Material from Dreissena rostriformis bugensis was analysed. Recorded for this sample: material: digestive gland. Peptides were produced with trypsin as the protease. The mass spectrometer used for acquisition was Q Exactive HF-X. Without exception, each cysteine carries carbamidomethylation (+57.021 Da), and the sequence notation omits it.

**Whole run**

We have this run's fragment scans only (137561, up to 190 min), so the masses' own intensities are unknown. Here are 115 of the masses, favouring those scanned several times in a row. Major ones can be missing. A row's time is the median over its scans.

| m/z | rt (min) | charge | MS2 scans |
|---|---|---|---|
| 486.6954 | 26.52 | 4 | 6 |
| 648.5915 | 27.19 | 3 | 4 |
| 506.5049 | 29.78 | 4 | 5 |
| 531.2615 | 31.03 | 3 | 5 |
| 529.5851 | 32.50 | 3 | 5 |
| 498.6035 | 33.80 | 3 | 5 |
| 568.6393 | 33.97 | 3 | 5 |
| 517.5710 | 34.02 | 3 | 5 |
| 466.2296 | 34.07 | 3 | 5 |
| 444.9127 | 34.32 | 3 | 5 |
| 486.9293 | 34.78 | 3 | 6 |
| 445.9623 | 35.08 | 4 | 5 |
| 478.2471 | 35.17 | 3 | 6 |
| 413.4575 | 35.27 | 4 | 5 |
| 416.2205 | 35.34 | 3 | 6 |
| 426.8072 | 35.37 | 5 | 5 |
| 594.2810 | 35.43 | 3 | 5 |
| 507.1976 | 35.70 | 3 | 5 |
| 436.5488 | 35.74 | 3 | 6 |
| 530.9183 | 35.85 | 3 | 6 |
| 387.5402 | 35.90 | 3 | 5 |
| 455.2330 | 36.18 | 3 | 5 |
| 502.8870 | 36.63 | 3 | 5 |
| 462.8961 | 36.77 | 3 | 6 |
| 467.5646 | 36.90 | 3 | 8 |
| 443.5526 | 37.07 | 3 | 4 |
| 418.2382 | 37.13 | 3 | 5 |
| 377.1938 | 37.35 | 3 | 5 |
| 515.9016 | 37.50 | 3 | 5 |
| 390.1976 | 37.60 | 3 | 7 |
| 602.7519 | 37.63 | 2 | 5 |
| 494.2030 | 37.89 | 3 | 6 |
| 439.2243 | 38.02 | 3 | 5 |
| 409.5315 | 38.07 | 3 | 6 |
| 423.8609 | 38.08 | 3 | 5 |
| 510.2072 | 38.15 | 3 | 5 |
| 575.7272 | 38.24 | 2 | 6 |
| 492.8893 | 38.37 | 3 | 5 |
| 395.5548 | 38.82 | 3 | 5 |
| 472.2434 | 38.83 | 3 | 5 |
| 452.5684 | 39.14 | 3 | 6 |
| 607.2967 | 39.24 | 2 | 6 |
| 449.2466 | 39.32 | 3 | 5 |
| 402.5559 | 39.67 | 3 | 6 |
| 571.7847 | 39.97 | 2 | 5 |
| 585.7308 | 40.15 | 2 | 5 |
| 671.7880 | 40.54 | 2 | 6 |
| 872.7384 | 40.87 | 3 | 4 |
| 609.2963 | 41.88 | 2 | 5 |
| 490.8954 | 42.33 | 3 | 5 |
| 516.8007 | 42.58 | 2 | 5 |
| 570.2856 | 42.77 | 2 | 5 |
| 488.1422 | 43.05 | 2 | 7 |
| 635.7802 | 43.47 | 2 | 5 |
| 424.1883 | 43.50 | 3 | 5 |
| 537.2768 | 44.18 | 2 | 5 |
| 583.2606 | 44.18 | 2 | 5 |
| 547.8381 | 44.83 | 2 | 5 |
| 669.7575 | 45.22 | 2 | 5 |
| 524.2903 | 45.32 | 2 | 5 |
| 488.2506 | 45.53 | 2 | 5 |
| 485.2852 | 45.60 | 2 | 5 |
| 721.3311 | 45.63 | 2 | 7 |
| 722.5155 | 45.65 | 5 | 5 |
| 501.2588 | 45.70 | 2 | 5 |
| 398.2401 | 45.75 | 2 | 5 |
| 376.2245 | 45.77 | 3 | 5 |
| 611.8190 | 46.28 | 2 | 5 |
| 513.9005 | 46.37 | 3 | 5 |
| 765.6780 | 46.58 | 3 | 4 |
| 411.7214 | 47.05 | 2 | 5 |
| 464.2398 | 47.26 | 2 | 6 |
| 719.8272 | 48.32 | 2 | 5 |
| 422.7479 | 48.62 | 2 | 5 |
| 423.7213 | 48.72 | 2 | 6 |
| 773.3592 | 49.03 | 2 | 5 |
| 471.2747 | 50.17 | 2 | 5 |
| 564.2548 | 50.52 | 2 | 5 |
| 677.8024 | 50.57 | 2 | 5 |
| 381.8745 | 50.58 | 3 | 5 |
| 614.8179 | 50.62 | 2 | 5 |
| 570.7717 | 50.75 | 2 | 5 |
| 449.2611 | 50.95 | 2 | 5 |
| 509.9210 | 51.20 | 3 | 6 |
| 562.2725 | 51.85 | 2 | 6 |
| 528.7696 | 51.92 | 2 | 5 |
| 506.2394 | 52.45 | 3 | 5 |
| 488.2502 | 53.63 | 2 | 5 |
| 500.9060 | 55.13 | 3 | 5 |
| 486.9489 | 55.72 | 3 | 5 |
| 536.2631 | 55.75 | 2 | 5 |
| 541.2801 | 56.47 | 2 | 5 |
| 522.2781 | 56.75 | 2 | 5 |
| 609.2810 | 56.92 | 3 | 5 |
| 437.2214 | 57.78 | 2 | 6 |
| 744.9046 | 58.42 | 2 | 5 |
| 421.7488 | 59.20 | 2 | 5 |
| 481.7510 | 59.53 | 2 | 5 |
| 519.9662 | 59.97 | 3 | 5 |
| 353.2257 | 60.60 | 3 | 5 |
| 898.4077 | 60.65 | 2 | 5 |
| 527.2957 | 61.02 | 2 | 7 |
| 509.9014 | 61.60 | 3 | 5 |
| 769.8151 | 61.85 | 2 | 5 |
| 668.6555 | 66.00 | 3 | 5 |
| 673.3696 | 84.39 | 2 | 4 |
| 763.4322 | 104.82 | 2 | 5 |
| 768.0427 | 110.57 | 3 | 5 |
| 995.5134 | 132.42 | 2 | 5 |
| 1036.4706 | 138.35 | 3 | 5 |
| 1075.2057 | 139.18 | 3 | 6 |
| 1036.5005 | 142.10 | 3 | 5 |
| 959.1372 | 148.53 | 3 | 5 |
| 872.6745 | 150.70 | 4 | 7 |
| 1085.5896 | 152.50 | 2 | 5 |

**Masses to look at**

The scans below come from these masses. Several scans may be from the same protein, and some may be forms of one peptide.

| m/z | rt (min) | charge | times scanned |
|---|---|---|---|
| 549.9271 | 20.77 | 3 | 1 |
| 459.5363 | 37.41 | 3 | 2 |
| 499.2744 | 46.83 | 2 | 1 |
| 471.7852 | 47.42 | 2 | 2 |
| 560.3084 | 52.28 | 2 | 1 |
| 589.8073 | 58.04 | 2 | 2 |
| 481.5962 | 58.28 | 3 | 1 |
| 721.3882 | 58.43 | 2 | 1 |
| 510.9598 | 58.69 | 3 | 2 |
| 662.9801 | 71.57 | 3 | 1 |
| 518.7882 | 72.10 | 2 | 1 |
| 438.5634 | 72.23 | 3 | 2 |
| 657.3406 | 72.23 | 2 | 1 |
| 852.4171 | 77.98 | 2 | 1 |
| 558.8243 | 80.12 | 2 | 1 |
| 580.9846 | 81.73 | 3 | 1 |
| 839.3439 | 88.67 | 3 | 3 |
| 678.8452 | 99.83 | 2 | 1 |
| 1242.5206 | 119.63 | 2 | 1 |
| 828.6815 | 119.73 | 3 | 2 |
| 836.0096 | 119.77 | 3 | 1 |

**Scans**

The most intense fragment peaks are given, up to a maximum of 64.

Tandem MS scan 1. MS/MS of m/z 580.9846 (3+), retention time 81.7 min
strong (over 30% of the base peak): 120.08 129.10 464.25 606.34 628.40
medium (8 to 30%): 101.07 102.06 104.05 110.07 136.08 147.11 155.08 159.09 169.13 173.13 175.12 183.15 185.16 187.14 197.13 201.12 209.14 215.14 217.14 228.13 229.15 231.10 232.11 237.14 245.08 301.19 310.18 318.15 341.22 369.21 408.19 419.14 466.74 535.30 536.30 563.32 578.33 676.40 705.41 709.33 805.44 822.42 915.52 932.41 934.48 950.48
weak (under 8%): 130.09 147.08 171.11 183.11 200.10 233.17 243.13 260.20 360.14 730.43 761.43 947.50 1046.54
Marked peaks:
102.06	imm(E)
110.07	imm(H)
129.10	y1-H2O
130.09	y1-NH3
136.08	imm(Y)
147.08	y2-NH3^2
147.11	y1
200.10	internal GAA
209.14	a2
228.13	internal IGG
237.14	b2
310.18	y2
318.15	internal PGY
360.14	internal TEE
464.25	y4
535.30	b6
563.32	y5
606.34	b7
676.40	y6
705.41	b8
805.44	y7
934.48	y8
1046.54	b11-H2O
Proposed peptide: HVIGGAAVTEEIVPGYK isolated at M+1 (99%)
Source protein: Pyridine nucleotide-disulfide oxidoreductase domain-containing protein 2 (DPMN_156590, A0A9D4JBZ7, Dreissena polymorpha)

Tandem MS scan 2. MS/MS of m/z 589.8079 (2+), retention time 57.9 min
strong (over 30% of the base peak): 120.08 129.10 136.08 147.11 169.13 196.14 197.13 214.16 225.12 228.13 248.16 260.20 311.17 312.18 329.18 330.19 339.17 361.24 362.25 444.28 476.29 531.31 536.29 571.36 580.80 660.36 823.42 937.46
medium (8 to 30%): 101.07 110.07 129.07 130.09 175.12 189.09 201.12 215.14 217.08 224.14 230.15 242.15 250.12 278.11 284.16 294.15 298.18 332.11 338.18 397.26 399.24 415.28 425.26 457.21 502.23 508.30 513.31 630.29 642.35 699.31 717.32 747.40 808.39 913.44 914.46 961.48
Marked peaks:
101.07	a1
129.10	y1-H2O
130.09	y1-NH3
136.08	imm(Y)
147.11	y1
169.13	internal PV-CO
189.09	internal ES-CO
197.13	internal PV
201.12	internal VT
214.16	a2
217.08	internal ES
224.14	b2-H2O
225.12	b2-NH3
228.13	internal LN
230.15	y2-H2O
242.15	b2
248.16	y2
250.12	internal NY-CO
278.11	internal NY
284.16	internal SPV
298.18	internal PVT
338.18	b3-H2O
339.17	b3-NH3
444.28	y4
502.23	b4-NH3
513.31	y5-H2O
531.31	y5
580.80	prec-H2O^2
630.29	b5-H2O
642.35	y6-H2O
660.36	y6
717.32	b6-H2O
823.42	y7
913.44	b8-H2O
937.46	y8
Proposed peptide: QLNYESPVTK (50%); alternatively QINYESPVTK (50%)
The I/L forms fit the peaks equally well.
Source protein: Pyridine nucleotide-disulfide oxidoreductase domain-containing protein 2 (DPMN_156590, A0A9D4JBZ7, Dreissena polymorpha)

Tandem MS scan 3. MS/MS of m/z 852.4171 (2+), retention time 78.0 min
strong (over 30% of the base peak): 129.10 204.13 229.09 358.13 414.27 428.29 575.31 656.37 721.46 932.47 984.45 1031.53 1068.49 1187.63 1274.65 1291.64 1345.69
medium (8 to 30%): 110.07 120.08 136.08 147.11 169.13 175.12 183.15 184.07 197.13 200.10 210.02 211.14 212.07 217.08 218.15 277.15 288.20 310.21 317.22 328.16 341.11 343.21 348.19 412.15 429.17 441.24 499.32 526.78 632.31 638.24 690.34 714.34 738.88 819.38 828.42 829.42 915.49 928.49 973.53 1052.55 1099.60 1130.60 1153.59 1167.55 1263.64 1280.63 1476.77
Marked peaks:
175.12	y1
212.07	b2-NH3
229.09	b2
288.20	y2
341.11	b3-NH3
358.13	b3
412.15	b4-NH3
429.17	b4
575.31	y5
690.34	y6
819.38	y7
932.47	y8
1031.53	y9
1130.60	y10
1187.63	y11
1274.65	y12
1345.69	y13
Proposed peptide: NNEASGVVLEDGTEIR isolated at M+1 (99%)
Source protein: Pyridine nucleotide-disulfide oxidoreductase domain-containing protein 2 (DPMN_156590, A0A9D4JBZ7, Dreissena polymorpha)

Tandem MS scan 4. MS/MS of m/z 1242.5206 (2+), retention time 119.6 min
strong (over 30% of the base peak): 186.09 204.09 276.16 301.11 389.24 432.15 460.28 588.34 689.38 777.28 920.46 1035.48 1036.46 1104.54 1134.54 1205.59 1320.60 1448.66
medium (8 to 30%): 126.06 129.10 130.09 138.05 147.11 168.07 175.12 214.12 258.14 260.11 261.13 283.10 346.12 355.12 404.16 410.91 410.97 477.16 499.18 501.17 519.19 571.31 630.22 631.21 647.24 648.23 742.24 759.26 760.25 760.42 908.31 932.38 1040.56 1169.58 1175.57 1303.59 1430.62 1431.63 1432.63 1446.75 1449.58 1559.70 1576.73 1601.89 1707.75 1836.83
Marked peaks:
129.10	y1-H2O
130.09	y1-NH3
147.11	y1
186.09	b2
258.14	y2-H2O
260.11	internal MQ
276.16	y2
283.10	b3-H2O
301.11	b3
346.12	internal SEE
389.24	y3
404.16	a4
432.15	b4
460.28	y4
477.16	internal MSEE
501.17	b5-H2O
519.19	b5
571.31	y5-NH3
588.34	y5
630.22	b6-H2O
631.21	b6-NH3
648.23	b6
689.38	y6
759.26	b7-H2O
760.25	b7-NH3
760.42	y7
777.28	b7
908.31	b8
920.46	y8
1035.48	y9
1134.54	y10
1205.59	y11
1303.59	y12-NH3
1320.60	y12
1431.63	y13-NH3
1432.63	y13-NH3+i
1448.66	y13
1449.58	b13
1559.70	y14-NH3
1576.73	y14
1707.75	y15
1836.83	y16
Proposed peptide: NADMSEEMQQDAVDCATQALEK (99%)
Source protein: Dynein light chain (DPMN_007222, A0A9D4MVU1, Dreissena polymorpha)

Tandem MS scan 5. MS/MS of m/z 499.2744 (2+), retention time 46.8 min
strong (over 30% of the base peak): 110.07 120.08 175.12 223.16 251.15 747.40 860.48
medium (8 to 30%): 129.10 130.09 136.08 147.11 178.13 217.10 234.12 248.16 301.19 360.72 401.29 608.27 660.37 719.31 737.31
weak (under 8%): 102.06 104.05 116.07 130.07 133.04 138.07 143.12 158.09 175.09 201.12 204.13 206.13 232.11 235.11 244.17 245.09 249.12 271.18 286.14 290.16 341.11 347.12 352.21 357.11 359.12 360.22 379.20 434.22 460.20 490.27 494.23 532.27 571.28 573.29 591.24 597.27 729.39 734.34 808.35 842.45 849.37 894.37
Marked peaks:
110.07	imm(H)
158.09	y1-NH3
175.12	y1
201.12	internal LS
223.16	a2
251.15	b2
271.18	y2-NH3
286.14	internal GDL
347.12	internal SSGD
401.29	y3
490.27	prec-H2O^2
597.27	b6
660.37	y6
729.39	y7-H2O
747.40	y7
860.48	y8
Proposed peptide: HLSSGDLLR (98%)
Source protein: adenylate kinase (DPMN_152544, A0A9D4FHM8, Dreissena polymorpha)
Likely co-fragmented peptide: NFENDMTK, 2+, precursor 499.71. Ions: y1 147.11, y2 248.16, y3 379.20, y4 494.23, y5 608.27, y6 737.31

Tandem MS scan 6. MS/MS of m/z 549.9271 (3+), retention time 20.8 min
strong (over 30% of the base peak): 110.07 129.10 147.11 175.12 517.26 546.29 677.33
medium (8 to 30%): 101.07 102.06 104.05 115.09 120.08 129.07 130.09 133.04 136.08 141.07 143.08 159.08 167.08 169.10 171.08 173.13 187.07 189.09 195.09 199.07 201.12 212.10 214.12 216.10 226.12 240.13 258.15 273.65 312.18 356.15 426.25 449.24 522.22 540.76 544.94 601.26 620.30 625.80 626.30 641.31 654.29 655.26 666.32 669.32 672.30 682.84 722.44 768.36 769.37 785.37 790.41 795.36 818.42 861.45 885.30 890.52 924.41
Marked peaks:
104.05	imm(M)
110.07	imm(H)
159.08	a2
175.12	y1
187.07	b2
273.65	y4^2
312.18	y2
449.24	y3
546.29	y4
625.80	y11^2
626.30	y11^2+i
677.33	y5
682.84	y12^2
Proposed peptide: ADPNSSSNVVMPHHR (99%)
Source protein: a variant or close relative of Pyridine nucleotide-disulfide oxidoreductase domain-containing protein 2 (DPMN_156590, A0A9D4JBZ7, Dreissena polymorpha)

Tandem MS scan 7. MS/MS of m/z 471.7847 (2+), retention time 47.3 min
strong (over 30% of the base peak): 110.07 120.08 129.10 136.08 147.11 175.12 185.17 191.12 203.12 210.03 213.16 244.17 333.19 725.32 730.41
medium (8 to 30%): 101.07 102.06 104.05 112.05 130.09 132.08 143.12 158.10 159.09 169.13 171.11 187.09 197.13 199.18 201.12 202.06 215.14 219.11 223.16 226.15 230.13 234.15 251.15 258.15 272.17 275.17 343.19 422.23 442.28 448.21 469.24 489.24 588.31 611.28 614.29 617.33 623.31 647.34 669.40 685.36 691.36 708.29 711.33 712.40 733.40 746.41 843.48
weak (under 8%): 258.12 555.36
Marked peaks:
129.10	y1-H2O
130.09	y1-NH3
147.11	y1
185.17	a2
213.16	b2
226.15	y2-H2O
244.17	y2
617.33	y6
712.40	y7-H2O
730.41	y7
Proposed peptide: VILSNATPK (99%)
Source protein: Pyridine nucleotide-disulfide oxidoreductase domain-containing protein 2 (DPMN_156590, A0A9D4JBZ7, Dreissena polymorpha)

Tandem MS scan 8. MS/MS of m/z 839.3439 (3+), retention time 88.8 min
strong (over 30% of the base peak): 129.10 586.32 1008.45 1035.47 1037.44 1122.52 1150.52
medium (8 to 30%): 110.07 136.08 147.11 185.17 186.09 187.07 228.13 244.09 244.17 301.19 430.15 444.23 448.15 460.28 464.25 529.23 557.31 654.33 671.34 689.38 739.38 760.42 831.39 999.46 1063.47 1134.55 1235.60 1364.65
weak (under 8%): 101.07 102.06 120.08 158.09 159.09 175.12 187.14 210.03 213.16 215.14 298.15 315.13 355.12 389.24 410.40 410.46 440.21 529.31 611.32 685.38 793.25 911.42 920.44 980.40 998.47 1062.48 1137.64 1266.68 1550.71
Against scan 4, the neutral mass is about 31.98 Da heavier. The peaks in common include scan 4's y1, y3, y4, y6, y7, y8, y9 and y10.
Marked peaks:
101.07	imm(Q)
102.06	imm(E)
129.10	y1-H2O
147.11	y1
158.09	a2
186.09	b2
389.24	y3
448.15	b4
460.28	y4
689.38	y6
760.42	y7
920.44	y8
1035.47	y9
1134.55	y10
Proposed peptide: NADM(+15.99)SEEM(+15.99)QQDAVDCATQALEK (90%)
Source protein: Dynein light chain (DPMN_007222, A0A9D4MVU1, Dreissena polymorpha)
Likely co-fragmented peptide: KWELNPGDGAFYGPK, 2+, precursor 839.91. Ions: y2 244.17, y3 301.19, b3 444.23, y4 464.25, b4 557.31, y5 611.32, y7 739.38, y11 1122.52, y12 1235.60, y13 1364.65

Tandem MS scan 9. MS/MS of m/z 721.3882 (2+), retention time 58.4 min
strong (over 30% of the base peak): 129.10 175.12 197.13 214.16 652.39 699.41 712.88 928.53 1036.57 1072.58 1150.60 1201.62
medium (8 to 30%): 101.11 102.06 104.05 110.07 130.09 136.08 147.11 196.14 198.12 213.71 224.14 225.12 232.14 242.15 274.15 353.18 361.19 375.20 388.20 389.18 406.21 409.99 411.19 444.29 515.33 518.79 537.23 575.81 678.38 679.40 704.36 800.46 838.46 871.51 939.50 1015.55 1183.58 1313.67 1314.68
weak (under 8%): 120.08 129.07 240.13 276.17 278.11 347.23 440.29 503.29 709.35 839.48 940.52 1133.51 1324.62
Marked peaks:
101.11	a1
110.07	imm(H)
136.08	imm(Y)
175.12	y1
232.14	y2
274.15	b2-H2O
388.20	b3-H2O
389.18	b3-NH3
406.21	b3
444.29	y4
515.33	y5
518.79	y9^2
575.81	y10^2
652.39	y6
712.88	prec-NH3^2
838.46	y7
939.50	y8
1036.57	y9
1150.60	y10
1313.67	y11
Proposed peptide: KYNPTWHAIVGR (99%)
Source protein: Dynein light chain (DPMN_007222, A0A9D4MVU1, Dreissena polymorpha)

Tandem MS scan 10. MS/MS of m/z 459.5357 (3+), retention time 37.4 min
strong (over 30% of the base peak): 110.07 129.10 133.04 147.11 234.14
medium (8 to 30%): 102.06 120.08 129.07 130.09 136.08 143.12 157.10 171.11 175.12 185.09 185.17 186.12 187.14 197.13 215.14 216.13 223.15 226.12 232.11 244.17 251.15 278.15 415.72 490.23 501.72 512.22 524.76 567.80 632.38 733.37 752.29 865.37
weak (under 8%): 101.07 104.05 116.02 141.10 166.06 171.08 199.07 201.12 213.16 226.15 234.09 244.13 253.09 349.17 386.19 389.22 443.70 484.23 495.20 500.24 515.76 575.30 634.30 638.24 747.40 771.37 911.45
Marked peaks:
102.06	imm(E)
110.07	imm(H)
129.10	y1-H2O
130.09	y1-NH3
133.04	a1
147.11	y1
216.13	y2-H2O
234.09	a2
234.14	y2
349.17	y3
484.23	a4
501.72	y8^2
512.22	b4
638.24	y5
752.29	y6
865.37	y7
Proposed peptide: CTIHLNCEDSK (99%)
Source protein: Pyridine nucleotide-disulfide oxidoreductase domain-containing protein 2 (DPMN_156590, A0A9D4JBZ7, Dreissena polymorpha)

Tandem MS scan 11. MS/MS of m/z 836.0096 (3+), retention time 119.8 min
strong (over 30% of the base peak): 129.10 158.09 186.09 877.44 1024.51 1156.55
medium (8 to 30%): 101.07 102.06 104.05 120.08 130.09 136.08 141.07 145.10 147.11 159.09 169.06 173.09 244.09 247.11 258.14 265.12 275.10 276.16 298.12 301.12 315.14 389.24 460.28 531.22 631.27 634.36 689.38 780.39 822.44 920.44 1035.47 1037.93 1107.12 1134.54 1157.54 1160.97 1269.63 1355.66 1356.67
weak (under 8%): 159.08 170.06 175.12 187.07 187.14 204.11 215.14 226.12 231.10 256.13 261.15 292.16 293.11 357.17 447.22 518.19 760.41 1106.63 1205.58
Against scan 4, the neutral mass is about 21.98 Da heavier. The peaks in common include scan 4's y3, y4, y6, y7, y8, y9, y10 and y11.
Marked peaks:
101.07	imm(Q)
102.06	imm(E)
104.05	imm(M)
129.10	y1-H2O
130.09	y1-NH3
147.11	y1
158.09	a2
169.06	b2-NH3
186.09	b2
258.14	y2-H2O
276.16	y2
301.12	b3
389.24	y3
460.28	y4
518.19	internal EEMQ
689.38	y6
760.41	y7
920.44	y8
1035.47	y9
1037.93	y18^2
1134.54	y10
1160.97	y20^2
1205.58	y11
Proposed peptide: NADMSEEMQQDAVDCATQALEK with a sodium ion in place of a proton (+21.982 Da); the site is not settled (90%)
Source protein: Dynein light chain (DPMN_007222, A0A9D4MVU1, Dreissena polymorpha)

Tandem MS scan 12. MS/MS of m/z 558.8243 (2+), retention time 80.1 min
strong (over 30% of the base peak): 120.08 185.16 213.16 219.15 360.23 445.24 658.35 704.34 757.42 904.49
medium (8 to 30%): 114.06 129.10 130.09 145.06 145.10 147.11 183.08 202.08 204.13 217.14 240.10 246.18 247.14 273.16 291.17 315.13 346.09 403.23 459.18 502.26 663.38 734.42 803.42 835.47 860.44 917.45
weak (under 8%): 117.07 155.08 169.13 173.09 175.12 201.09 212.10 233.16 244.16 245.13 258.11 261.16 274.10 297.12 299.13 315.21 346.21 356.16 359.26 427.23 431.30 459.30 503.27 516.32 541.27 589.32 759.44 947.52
Marked peaks:
117.07	internal GS-CO
120.08	imm(F)
129.10	y1-H2O
130.09	y1-NH3
145.06	internal GS
147.11	y1
155.08	internal GP
185.16	a2
202.08	internal GSG
204.13	y2
212.10	internal GGP
213.16	b2
219.15	internal FV-CO
233.16	internal IF-CO
247.14	internal FV
261.16	internal IF
273.16	y3-H2O
291.17	y3
299.13	internal GPGS
346.21	internal FVV
360.23	b3
403.23	internal FVVG
427.23	y5-H2O
431.30	a4
445.24	y5
459.30	b4
502.26	y6
541.27	y7-H2O
658.35	y8
757.42	y9
904.49	y10
Proposed peptide: VIFVVGGPGSGK (99%)
Source protein: adenylate kinase (DPMN_152544, A0A9D4FHM8, Dreissena polymorpha)

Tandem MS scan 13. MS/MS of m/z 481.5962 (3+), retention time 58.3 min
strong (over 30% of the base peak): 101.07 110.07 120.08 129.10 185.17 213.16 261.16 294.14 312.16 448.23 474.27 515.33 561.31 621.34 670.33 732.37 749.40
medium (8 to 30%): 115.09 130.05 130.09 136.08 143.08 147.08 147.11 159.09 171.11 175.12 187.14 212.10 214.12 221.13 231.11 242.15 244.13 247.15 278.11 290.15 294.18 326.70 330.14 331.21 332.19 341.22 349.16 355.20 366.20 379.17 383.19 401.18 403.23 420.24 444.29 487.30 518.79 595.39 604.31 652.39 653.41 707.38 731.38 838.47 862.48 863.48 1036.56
Marked peaks:
110.07	imm(H)
136.08	imm(Y)
159.09	imm(W)
175.12	y1
294.14	b5-NH3^2
326.70	y6^2
331.21	y3
341.22	internal AIVG
444.29	y4
515.33	y5
518.79	y9^2
604.31	b5
652.39	y6
838.47	y7
1036.56	y9
Proposed peptide: KYNPTWHAIVGR isolated at M+1 (99%)
Source protein: Dynein light chain (DPMN_007222, A0A9D4MVU1, Dreissena polymorpha)

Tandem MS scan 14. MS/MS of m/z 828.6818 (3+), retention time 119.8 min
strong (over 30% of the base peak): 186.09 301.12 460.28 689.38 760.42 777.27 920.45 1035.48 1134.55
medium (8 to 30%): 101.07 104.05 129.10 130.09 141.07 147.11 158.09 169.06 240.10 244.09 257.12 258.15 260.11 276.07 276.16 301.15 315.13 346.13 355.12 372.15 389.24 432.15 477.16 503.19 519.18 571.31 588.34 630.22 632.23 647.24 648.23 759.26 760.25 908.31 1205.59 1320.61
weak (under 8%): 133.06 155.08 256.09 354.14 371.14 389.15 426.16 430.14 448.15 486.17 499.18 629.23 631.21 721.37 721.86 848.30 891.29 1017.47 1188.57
Same neutral mass as scan 4, at another charge and at about the same time. Shared peaks include that scan's y5, y6, y7, y8, y9, y10, y11 and y12.
Marked peaks:
101.07	imm(Q)
104.05	imm(M)
129.10	y1-H2O
130.09	y1-NH3
147.11	y1
158.09	a2
169.06	b2-NH3
186.09	b2
244.09	internal QD
257.12	internal QQ
258.15	y2-H2O
260.11	internal MQ
276.07	internal DC
276.16	y2
301.12	b3
301.15	internal ATQ
315.13	internal QDA
346.13	internal SEE
371.14	internal EMQ-H2O
372.15	internal QQD
389.15	internal EMQ
389.24	y3
432.15	b4
448.15	internal DCAT
460.28	y4
477.16	internal MSEE
503.19	internal MQQD
519.18	b5
571.31	y5-NH3
588.34	y5
630.22	b6-H2O
648.23	b6
689.38	y6
759.26	b7-H2O
760.25	b7-NH3
760.42	y7
777.27	b7
891.29	b8-NH3
908.31	b8
920.45	y8
1017.47	y9-H2O
1035.48	y9
1134.55	y10
1205.59	y11
1320.61	y12
Proposed peptide: NADMSEEMQQDAVDCATQALEK (99%)
Source protein: Dynein light chain (DPMN_007222, A0A9D4MVU1, Dreissena polymorpha)

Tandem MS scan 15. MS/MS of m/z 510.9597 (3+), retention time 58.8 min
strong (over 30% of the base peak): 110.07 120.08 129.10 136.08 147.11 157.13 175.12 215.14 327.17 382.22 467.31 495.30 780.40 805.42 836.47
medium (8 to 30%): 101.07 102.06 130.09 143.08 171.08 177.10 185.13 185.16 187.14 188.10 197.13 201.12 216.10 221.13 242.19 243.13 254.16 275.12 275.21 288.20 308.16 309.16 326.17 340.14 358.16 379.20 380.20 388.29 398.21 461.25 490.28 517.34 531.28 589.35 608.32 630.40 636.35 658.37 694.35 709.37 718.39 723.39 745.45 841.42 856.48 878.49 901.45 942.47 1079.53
Marked peaks:
101.07	imm(Q)
102.06	imm(E)
129.10	y1-H2O
130.09	y1-NH3
136.08	imm(Y)
147.11	y1
254.16	b2
275.21	y2
358.16	internal DLE
382.22	b3
388.29	y3
467.31	a4
495.30	b4
517.34	y4
658.37	b5
745.45	y6
856.48	y7-NH3
901.45	b7
Proposed peptide: RPQIYQDLELKK (99%)
Source protein: Pyridine nucleotide-disulfide oxidoreductase domain-containing protein 2 (DPMN_156590, A0A9D4JBZ7, Dreissena polymorpha)

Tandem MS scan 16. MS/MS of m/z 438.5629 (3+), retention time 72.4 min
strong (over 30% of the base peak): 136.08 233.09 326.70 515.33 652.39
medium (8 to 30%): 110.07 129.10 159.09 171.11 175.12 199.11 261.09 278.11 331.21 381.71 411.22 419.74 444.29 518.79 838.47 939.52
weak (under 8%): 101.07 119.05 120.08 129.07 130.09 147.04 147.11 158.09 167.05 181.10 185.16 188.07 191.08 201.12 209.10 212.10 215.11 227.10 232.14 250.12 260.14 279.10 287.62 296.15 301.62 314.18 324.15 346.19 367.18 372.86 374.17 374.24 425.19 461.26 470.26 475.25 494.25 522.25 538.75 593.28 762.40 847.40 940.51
Against scan 9, this peptide measures about 128.09 Da lighter. Shared peaks include scan 9's y1, y2, y4, y5, y6, y7, y8 and y9^2. Moved by the same mass: that scan's b3 to 278.11 (b2 here).
Marked peaks:
110.07	imm(H)
136.08	imm(Y)
158.09	y1-NH3
159.09	imm(W)
171.11	internal PT-CO
175.12	y1
181.10	internal PT-H2O
199.11	internal PT
209.10	internal HA
212.10	internal NP
215.11	y2-NH3
232.14	y2
250.12	a2
261.09	b2-NH3
278.11	b2
296.15	internal WH-CO
314.18	y3-NH3
324.15	internal WH
326.70	y6^2
331.21	y3
346.19	y9^3
411.22	y7-NH3^2
419.74	y7^2
425.19	internal TWH
444.29	y4
461.26	y8-H2O^2
470.26	y8^2
515.33	y5
518.79	y9^2
522.25	internal PTWH
593.28	internal PTWHA
652.39	y6
838.47	y7
939.52	y8
Proposed peptide: YNPTWHAIVGR (99%)
Source protein: Dynein light chain (DPMN_007222, A0A9D4MVU1, Dreissena polymorpha)

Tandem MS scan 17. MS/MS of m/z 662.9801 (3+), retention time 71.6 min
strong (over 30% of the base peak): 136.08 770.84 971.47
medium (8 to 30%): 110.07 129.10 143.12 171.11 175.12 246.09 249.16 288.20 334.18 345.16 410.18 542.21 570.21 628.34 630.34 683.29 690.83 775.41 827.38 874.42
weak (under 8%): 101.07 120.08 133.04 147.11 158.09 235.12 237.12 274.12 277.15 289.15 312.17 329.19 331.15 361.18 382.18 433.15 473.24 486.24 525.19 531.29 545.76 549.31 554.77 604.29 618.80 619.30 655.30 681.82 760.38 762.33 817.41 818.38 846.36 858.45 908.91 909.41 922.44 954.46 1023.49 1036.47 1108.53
Marked peaks:
110.07	imm(H)
133.04	imm(C(cam))
136.08	imm(Y)
143.12	a2
158.09	y1-NH3
171.11	b2
175.12	y1
235.12	internal HP
249.16	internal LY-CO
274.12	internal LC
277.15	internal LY
312.17	y3-NH3
329.19	y3
331.15	internal LCG
334.18	b3
345.16	internal GGVM
473.24	y5
486.24	y11^2
545.76	y12-H2O^2
554.77	y12^2
604.29	y6
618.80	y14^2
681.82	y16-H2O^2
690.83	y16^2
760.38	y8
762.33	y17-NH3^2
770.84	y17^2
818.38	y18-H2O^2
827.38	y18^2
874.42	y10
908.91	y19^2
909.41	y19^2+i
971.47	y11
1108.53	y12
Proposed peptide: GLYLCGSGAHPGGGVMGSPGR (99%)
Source protein: Pyridine nucleotide-disulfide oxidoreductase domain-containing protein 2 (DPMN_156590, A0A9D4JBZ7, Dreissena polymorpha)

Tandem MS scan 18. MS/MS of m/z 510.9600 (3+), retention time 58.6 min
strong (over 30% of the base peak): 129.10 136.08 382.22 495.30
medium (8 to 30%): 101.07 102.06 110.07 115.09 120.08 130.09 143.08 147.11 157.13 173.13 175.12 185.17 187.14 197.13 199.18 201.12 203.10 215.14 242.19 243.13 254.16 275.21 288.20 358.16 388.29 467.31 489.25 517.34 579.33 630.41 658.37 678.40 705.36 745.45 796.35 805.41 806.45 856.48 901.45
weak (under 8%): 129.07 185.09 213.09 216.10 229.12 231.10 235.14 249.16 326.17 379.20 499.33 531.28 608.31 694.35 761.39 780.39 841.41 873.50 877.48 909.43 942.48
Same precursor as scan 15 and at about the same time. Shared peaks include that scan's b4, b5, b7, y1, y2, y3, y4 and y6.
Marked peaks:
101.07	imm(Q)
102.06	imm(E)
129.10	y1-H2O
130.09	y1-NH3
136.08	imm(Y)
147.11	y1
254.16	b2
275.21	y2
358.16	internal DLE
382.22	b3
388.29	y3
467.31	a4
495.30	b4
499.33	y4-H2O
517.34	y4
630.41	y5
658.37	b5
745.45	y6
856.48	y7-NH3
873.50	y7
901.45	b7
Proposed peptide: RPQIYQDLELKK (99%)
Source protein: Pyridine nucleotide-disulfide oxidoreductase domain-containing protein 2 (DPMN_156590, A0A9D4JBZ7, Dreissena polymorpha)

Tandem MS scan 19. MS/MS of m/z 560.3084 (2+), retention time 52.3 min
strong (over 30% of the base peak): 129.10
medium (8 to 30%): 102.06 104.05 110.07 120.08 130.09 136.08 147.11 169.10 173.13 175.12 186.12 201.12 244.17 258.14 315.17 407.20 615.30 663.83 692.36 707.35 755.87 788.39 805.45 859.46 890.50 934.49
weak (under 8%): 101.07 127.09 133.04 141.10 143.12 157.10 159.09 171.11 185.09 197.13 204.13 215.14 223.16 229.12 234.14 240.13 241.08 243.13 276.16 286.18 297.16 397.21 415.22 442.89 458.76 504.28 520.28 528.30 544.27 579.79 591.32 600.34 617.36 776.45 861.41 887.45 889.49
Marked peaks:
102.06	imm(E)
104.05	imm(M)
129.10	y1-H2O
130.09	y1-NH3
147.11	y1
169.10	b2-NH3
186.12	b2
258.14	y2-H2O
276.16	y2
286.18	internal LTA
297.16	b3-H2O
315.17	b3
407.20	y3
415.22	internal ELTA
520.28	y4
591.32	y5
600.34	b6
692.36	y6
805.45	y7
934.49	y8
Proposed peptide: GKELTAIMEK (99%)
Source protein: adenylate kinase (DPMN_152544, A0A9D4FHM8, Dreissena polymorpha)

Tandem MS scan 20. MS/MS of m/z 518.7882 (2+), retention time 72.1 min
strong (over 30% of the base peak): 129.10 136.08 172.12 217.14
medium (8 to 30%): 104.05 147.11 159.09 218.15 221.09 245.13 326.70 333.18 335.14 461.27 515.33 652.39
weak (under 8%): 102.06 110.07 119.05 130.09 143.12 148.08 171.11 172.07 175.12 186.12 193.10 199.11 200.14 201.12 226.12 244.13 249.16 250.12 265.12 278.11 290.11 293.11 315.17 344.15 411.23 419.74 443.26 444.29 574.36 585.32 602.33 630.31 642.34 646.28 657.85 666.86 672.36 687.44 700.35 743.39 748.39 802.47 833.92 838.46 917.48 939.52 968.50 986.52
Compared with scan 16, this peptide measures about 277.11 Da lighter. The peaks in common include scan 16's y1, y4, y5, y6, y6^2, y7, y7^2 and y8.
Marked peaks:
110.07	imm(H)
159.09	imm(W)
171.11	a2
175.12	y1
199.11	b2
326.70	y6^2
411.23	y7-NH3^2
419.74	y7^2
444.29	y4
515.33	y5
652.39	y6
838.46	y7
939.52	y8
Proposed peptide: PTWHAIVGR (90%)
Source protein: Dynein light chain (DPMN_007222, A0A9D4MVU1, Dreissena polymorpha)

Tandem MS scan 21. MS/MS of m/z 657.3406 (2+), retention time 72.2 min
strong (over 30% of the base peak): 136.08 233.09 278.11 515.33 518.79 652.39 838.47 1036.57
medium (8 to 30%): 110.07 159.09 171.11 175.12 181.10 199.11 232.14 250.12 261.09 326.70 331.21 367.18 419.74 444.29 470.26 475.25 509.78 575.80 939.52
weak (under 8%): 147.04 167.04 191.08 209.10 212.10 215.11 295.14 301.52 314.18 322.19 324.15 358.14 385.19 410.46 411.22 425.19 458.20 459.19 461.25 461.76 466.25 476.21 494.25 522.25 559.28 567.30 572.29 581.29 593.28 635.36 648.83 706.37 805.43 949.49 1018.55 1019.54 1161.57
Same neutral mass as scan 16, in a different charge state and at about the same time. The peaks in common include scan 16's y5, y6, y6^2, y7, y7^2, y8, y8^2 and y9^2.
Marked peaks:
110.07	imm(H)
136.08	imm(Y)
159.09	imm(W)
171.11	internal PT-CO
175.12	y1
181.10	internal PT-H2O
199.11	internal PT
209.10	internal HA
212.10	internal NP
215.11	y2-NH3
232.14	y2
250.12	a2
261.09	b2-NH3
278.11	b2
314.18	y3-NH3
322.19	internal HAI
326.70	y6^2
331.21	y3
358.14	b3-NH3
367.18	internal PTW-H2O
385.19	internal PTW
411.22	y7-NH3^2
419.74	y7^2
425.19	internal TWH
444.29	y4
458.20	b4-H2O
459.19	b4-NH3
461.25	y8-H2O^2
461.76	y8-H2O^2+i
470.26	y8^2
476.21	b4
509.78	y9-H2O^2
515.33	y5
518.79	y9^2
522.25	internal PTWH
567.30	y10-NH3^2
575.80	y10^2
593.28	internal PTWHA
635.36	y6-NH3
648.83	prec-NH3^2
652.39	y6
706.37	internal PTWHAI
838.47	y7
939.52	y8
1018.55	y9-H2O
1019.54	y9-NH3
1036.57	y9
Proposed peptide: YNPTWHAIVGR (99%)
Source protein: Dynein light chain (DPMN_007222, A0A9D4MVU1, Dreissena polymorpha)

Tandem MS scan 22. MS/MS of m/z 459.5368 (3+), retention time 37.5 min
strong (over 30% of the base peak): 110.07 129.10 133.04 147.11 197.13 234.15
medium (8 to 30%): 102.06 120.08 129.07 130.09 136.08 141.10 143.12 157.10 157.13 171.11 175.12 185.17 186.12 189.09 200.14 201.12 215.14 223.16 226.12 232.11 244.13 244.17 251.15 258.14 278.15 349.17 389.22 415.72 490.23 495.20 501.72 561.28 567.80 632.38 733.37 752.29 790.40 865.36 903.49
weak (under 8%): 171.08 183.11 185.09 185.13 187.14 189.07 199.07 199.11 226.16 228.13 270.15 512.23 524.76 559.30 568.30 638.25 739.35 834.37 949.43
The same precursor as scan 10 and at about the same time. Recurring here: scan 10's b4, y1, y2, y3, y5, y6, y7 and y8^2.
Marked peaks:
102.06	imm(E)
110.07	imm(H)
129.10	y1-H2O
130.09	y1-NH3
133.04	a1
147.11	y1
234.15	y2
349.17	y3
501.72	y8^2
512.23	b4
638.25	y5
739.35	b6
752.29	y6
865.36	y7
Proposed peptide: CTIHLNCEDSK (99%)
Source protein: Pyridine nucleotide-disulfide oxidoreductase domain-containing protein 2 (DPMN_156590, A0A9D4JBZ7, Dreissena polymorpha)

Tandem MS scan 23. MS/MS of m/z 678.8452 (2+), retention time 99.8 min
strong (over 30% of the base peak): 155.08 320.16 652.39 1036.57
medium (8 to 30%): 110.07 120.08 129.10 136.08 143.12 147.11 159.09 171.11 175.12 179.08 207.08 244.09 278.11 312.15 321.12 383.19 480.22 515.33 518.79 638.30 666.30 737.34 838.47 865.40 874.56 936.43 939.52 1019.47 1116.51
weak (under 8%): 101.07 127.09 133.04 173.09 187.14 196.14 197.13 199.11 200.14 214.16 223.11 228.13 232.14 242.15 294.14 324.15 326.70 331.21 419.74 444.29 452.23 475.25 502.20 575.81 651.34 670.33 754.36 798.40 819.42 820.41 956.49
Compared with scan 16, this peptide measures about 43.01 Da heavier. The peaks in common include scan 16's y4, y5, y6, y6^2, y7, y7^2, y8 and y9^2. Shifted by that mass: scan 16's b2 to 321.12.
Marked peaks:
110.07	imm(H)
136.08	imm(Y)
159.09	imm(W)
175.12	y1
179.08	a1
207.08	b1
232.14	y2
321.12	b2
326.70	y6^2
331.21	y3
419.74	y7^2
444.29	y4
515.33	y5
518.79	y9^2
575.81	y10^2
652.39	y6
670.33	prec-NH3^2
838.47	y7
939.52	y8
1036.57	y9
Proposed peptide: (+43.01)-YNPTWHAIVGR (90%)
Source protein: Dynein light chain (DPMN_007222, A0A9D4MVU1, Dreissena polymorpha)

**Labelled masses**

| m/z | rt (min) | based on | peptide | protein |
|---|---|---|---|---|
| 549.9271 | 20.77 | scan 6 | ADPNSSSNVVMPHHR | a variant or close relative of Pyridine nucleotide-disulfide oxidoreductase domain-containing protein 2 (A0A9D4JBZ7) |
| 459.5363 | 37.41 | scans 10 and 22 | CTIHLNCEDSK | Pyridine nucleotide-disulfide oxidoreductase domain-containing protein 2 (A0A9D4JBZ7) |
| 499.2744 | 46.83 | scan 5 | HLSSGDLLR | adenylate kinase (A0A9D4FHM8) |
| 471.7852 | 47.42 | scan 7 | VILSNATPK | Pyridine nucleotide-disulfide oxidoreductase domain-containing protein 2 (A0A9D4JBZ7) |
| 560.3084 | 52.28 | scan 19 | GKELTAIMEK | adenylate kinase (A0A9D4FHM8) |
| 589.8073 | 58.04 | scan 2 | QLNYESPVTK (I or L uncertain) | Pyridine nucleotide-disulfide oxidoreductase domain-containing protein 2 (A0A9D4JBZ7) |
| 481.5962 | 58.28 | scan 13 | KYNPTWHAIVGR isolated at M+1 | Dynein light chain (A0A9D4MVU1) |
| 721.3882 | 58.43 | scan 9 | KYNPTWHAIVGR | Dynein light chain (A0A9D4MVU1) |
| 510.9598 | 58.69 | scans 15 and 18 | RPQIYQDLELKK | Pyridine nucleotide-disulfide oxidoreductase domain-containing protein 2 (A0A9D4JBZ7) |
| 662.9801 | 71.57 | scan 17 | GLYLCGSGAHPGGGVMGSPGR | Pyridine nucleotide-disulfide oxidoreductase domain-containing protein 2 (A0A9D4JBZ7) |
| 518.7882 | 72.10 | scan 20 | PTWHAIVGR | Dynein light chain (A0A9D4MVU1) |
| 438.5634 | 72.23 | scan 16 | YNPTWHAIVGR | Dynein light chain (A0A9D4MVU1) |
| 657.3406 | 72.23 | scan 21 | YNPTWHAIVGR | Dynein light chain (A0A9D4MVU1) |
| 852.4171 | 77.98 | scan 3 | NNEASGVVLEDGTEIR isolated at M+1 | Pyridine nucleotide-disulfide oxidoreductase domain-containing protein 2 (A0A9D4JBZ7) |
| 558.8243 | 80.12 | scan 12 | VIFVVGGPGSGK | adenylate kinase (A0A9D4FHM8) |
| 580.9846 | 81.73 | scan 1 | HVIGGAAVTEEIVPGYK isolated at M+1 | Pyridine nucleotide-disulfide oxidoreductase domain-containing protein 2 (A0A9D4JBZ7) |
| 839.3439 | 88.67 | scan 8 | NADM(+15.99)SEEM(+15.99)QQDAVDCATQALEK | Dynein light chain (A0A9D4MVU1) |
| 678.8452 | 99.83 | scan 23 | (+43.01)-YNPTWHAIVGR | Dynein light chain (A0A9D4MVU1) |
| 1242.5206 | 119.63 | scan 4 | NADMSEEMQQDAVDCATQALEK | Dynein light chain (A0A9D4MVU1) |
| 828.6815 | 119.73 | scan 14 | NADMSEEMQQDAVDCATQALEK | Dynein light chain (A0A9D4MVU1) |
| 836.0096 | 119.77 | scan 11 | NADMSEEMQQDAVDCATQALEK and a sodium ion in place of a proton (+21.982 Da), position not fixed by the fragments | Dynein light chain (A0A9D4MVU1) |

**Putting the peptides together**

- Scans 1, 2, 3, 6, 7, 10, 15, 17, 18 and 22: 8 peptides of Pyridine nucleotide-disulfide oxidoreductase domain-containing protein 2 (DPMN_156590, A0A9D4JBZ7, Dreissena polymorpha) or of its close relatives.
- Scans 4, 8, 9, 11, 13, 14, 16, 20, 21 and 23: 4 peptides of Dynein light chain (DPMN_007222, A0A9D4MVU1, Dreissena polymorpha). These scans cover residues 10-31 and 49-60 of its 89 residues.
- Scans 5, 12 and 19: 3 peptides of adenylate kinase (DPMN_152544, A0A9D4FHM8, Dreissena polymorpha). These scans cover residues 69-78, 221-232 and 247-255 of its 406 residues.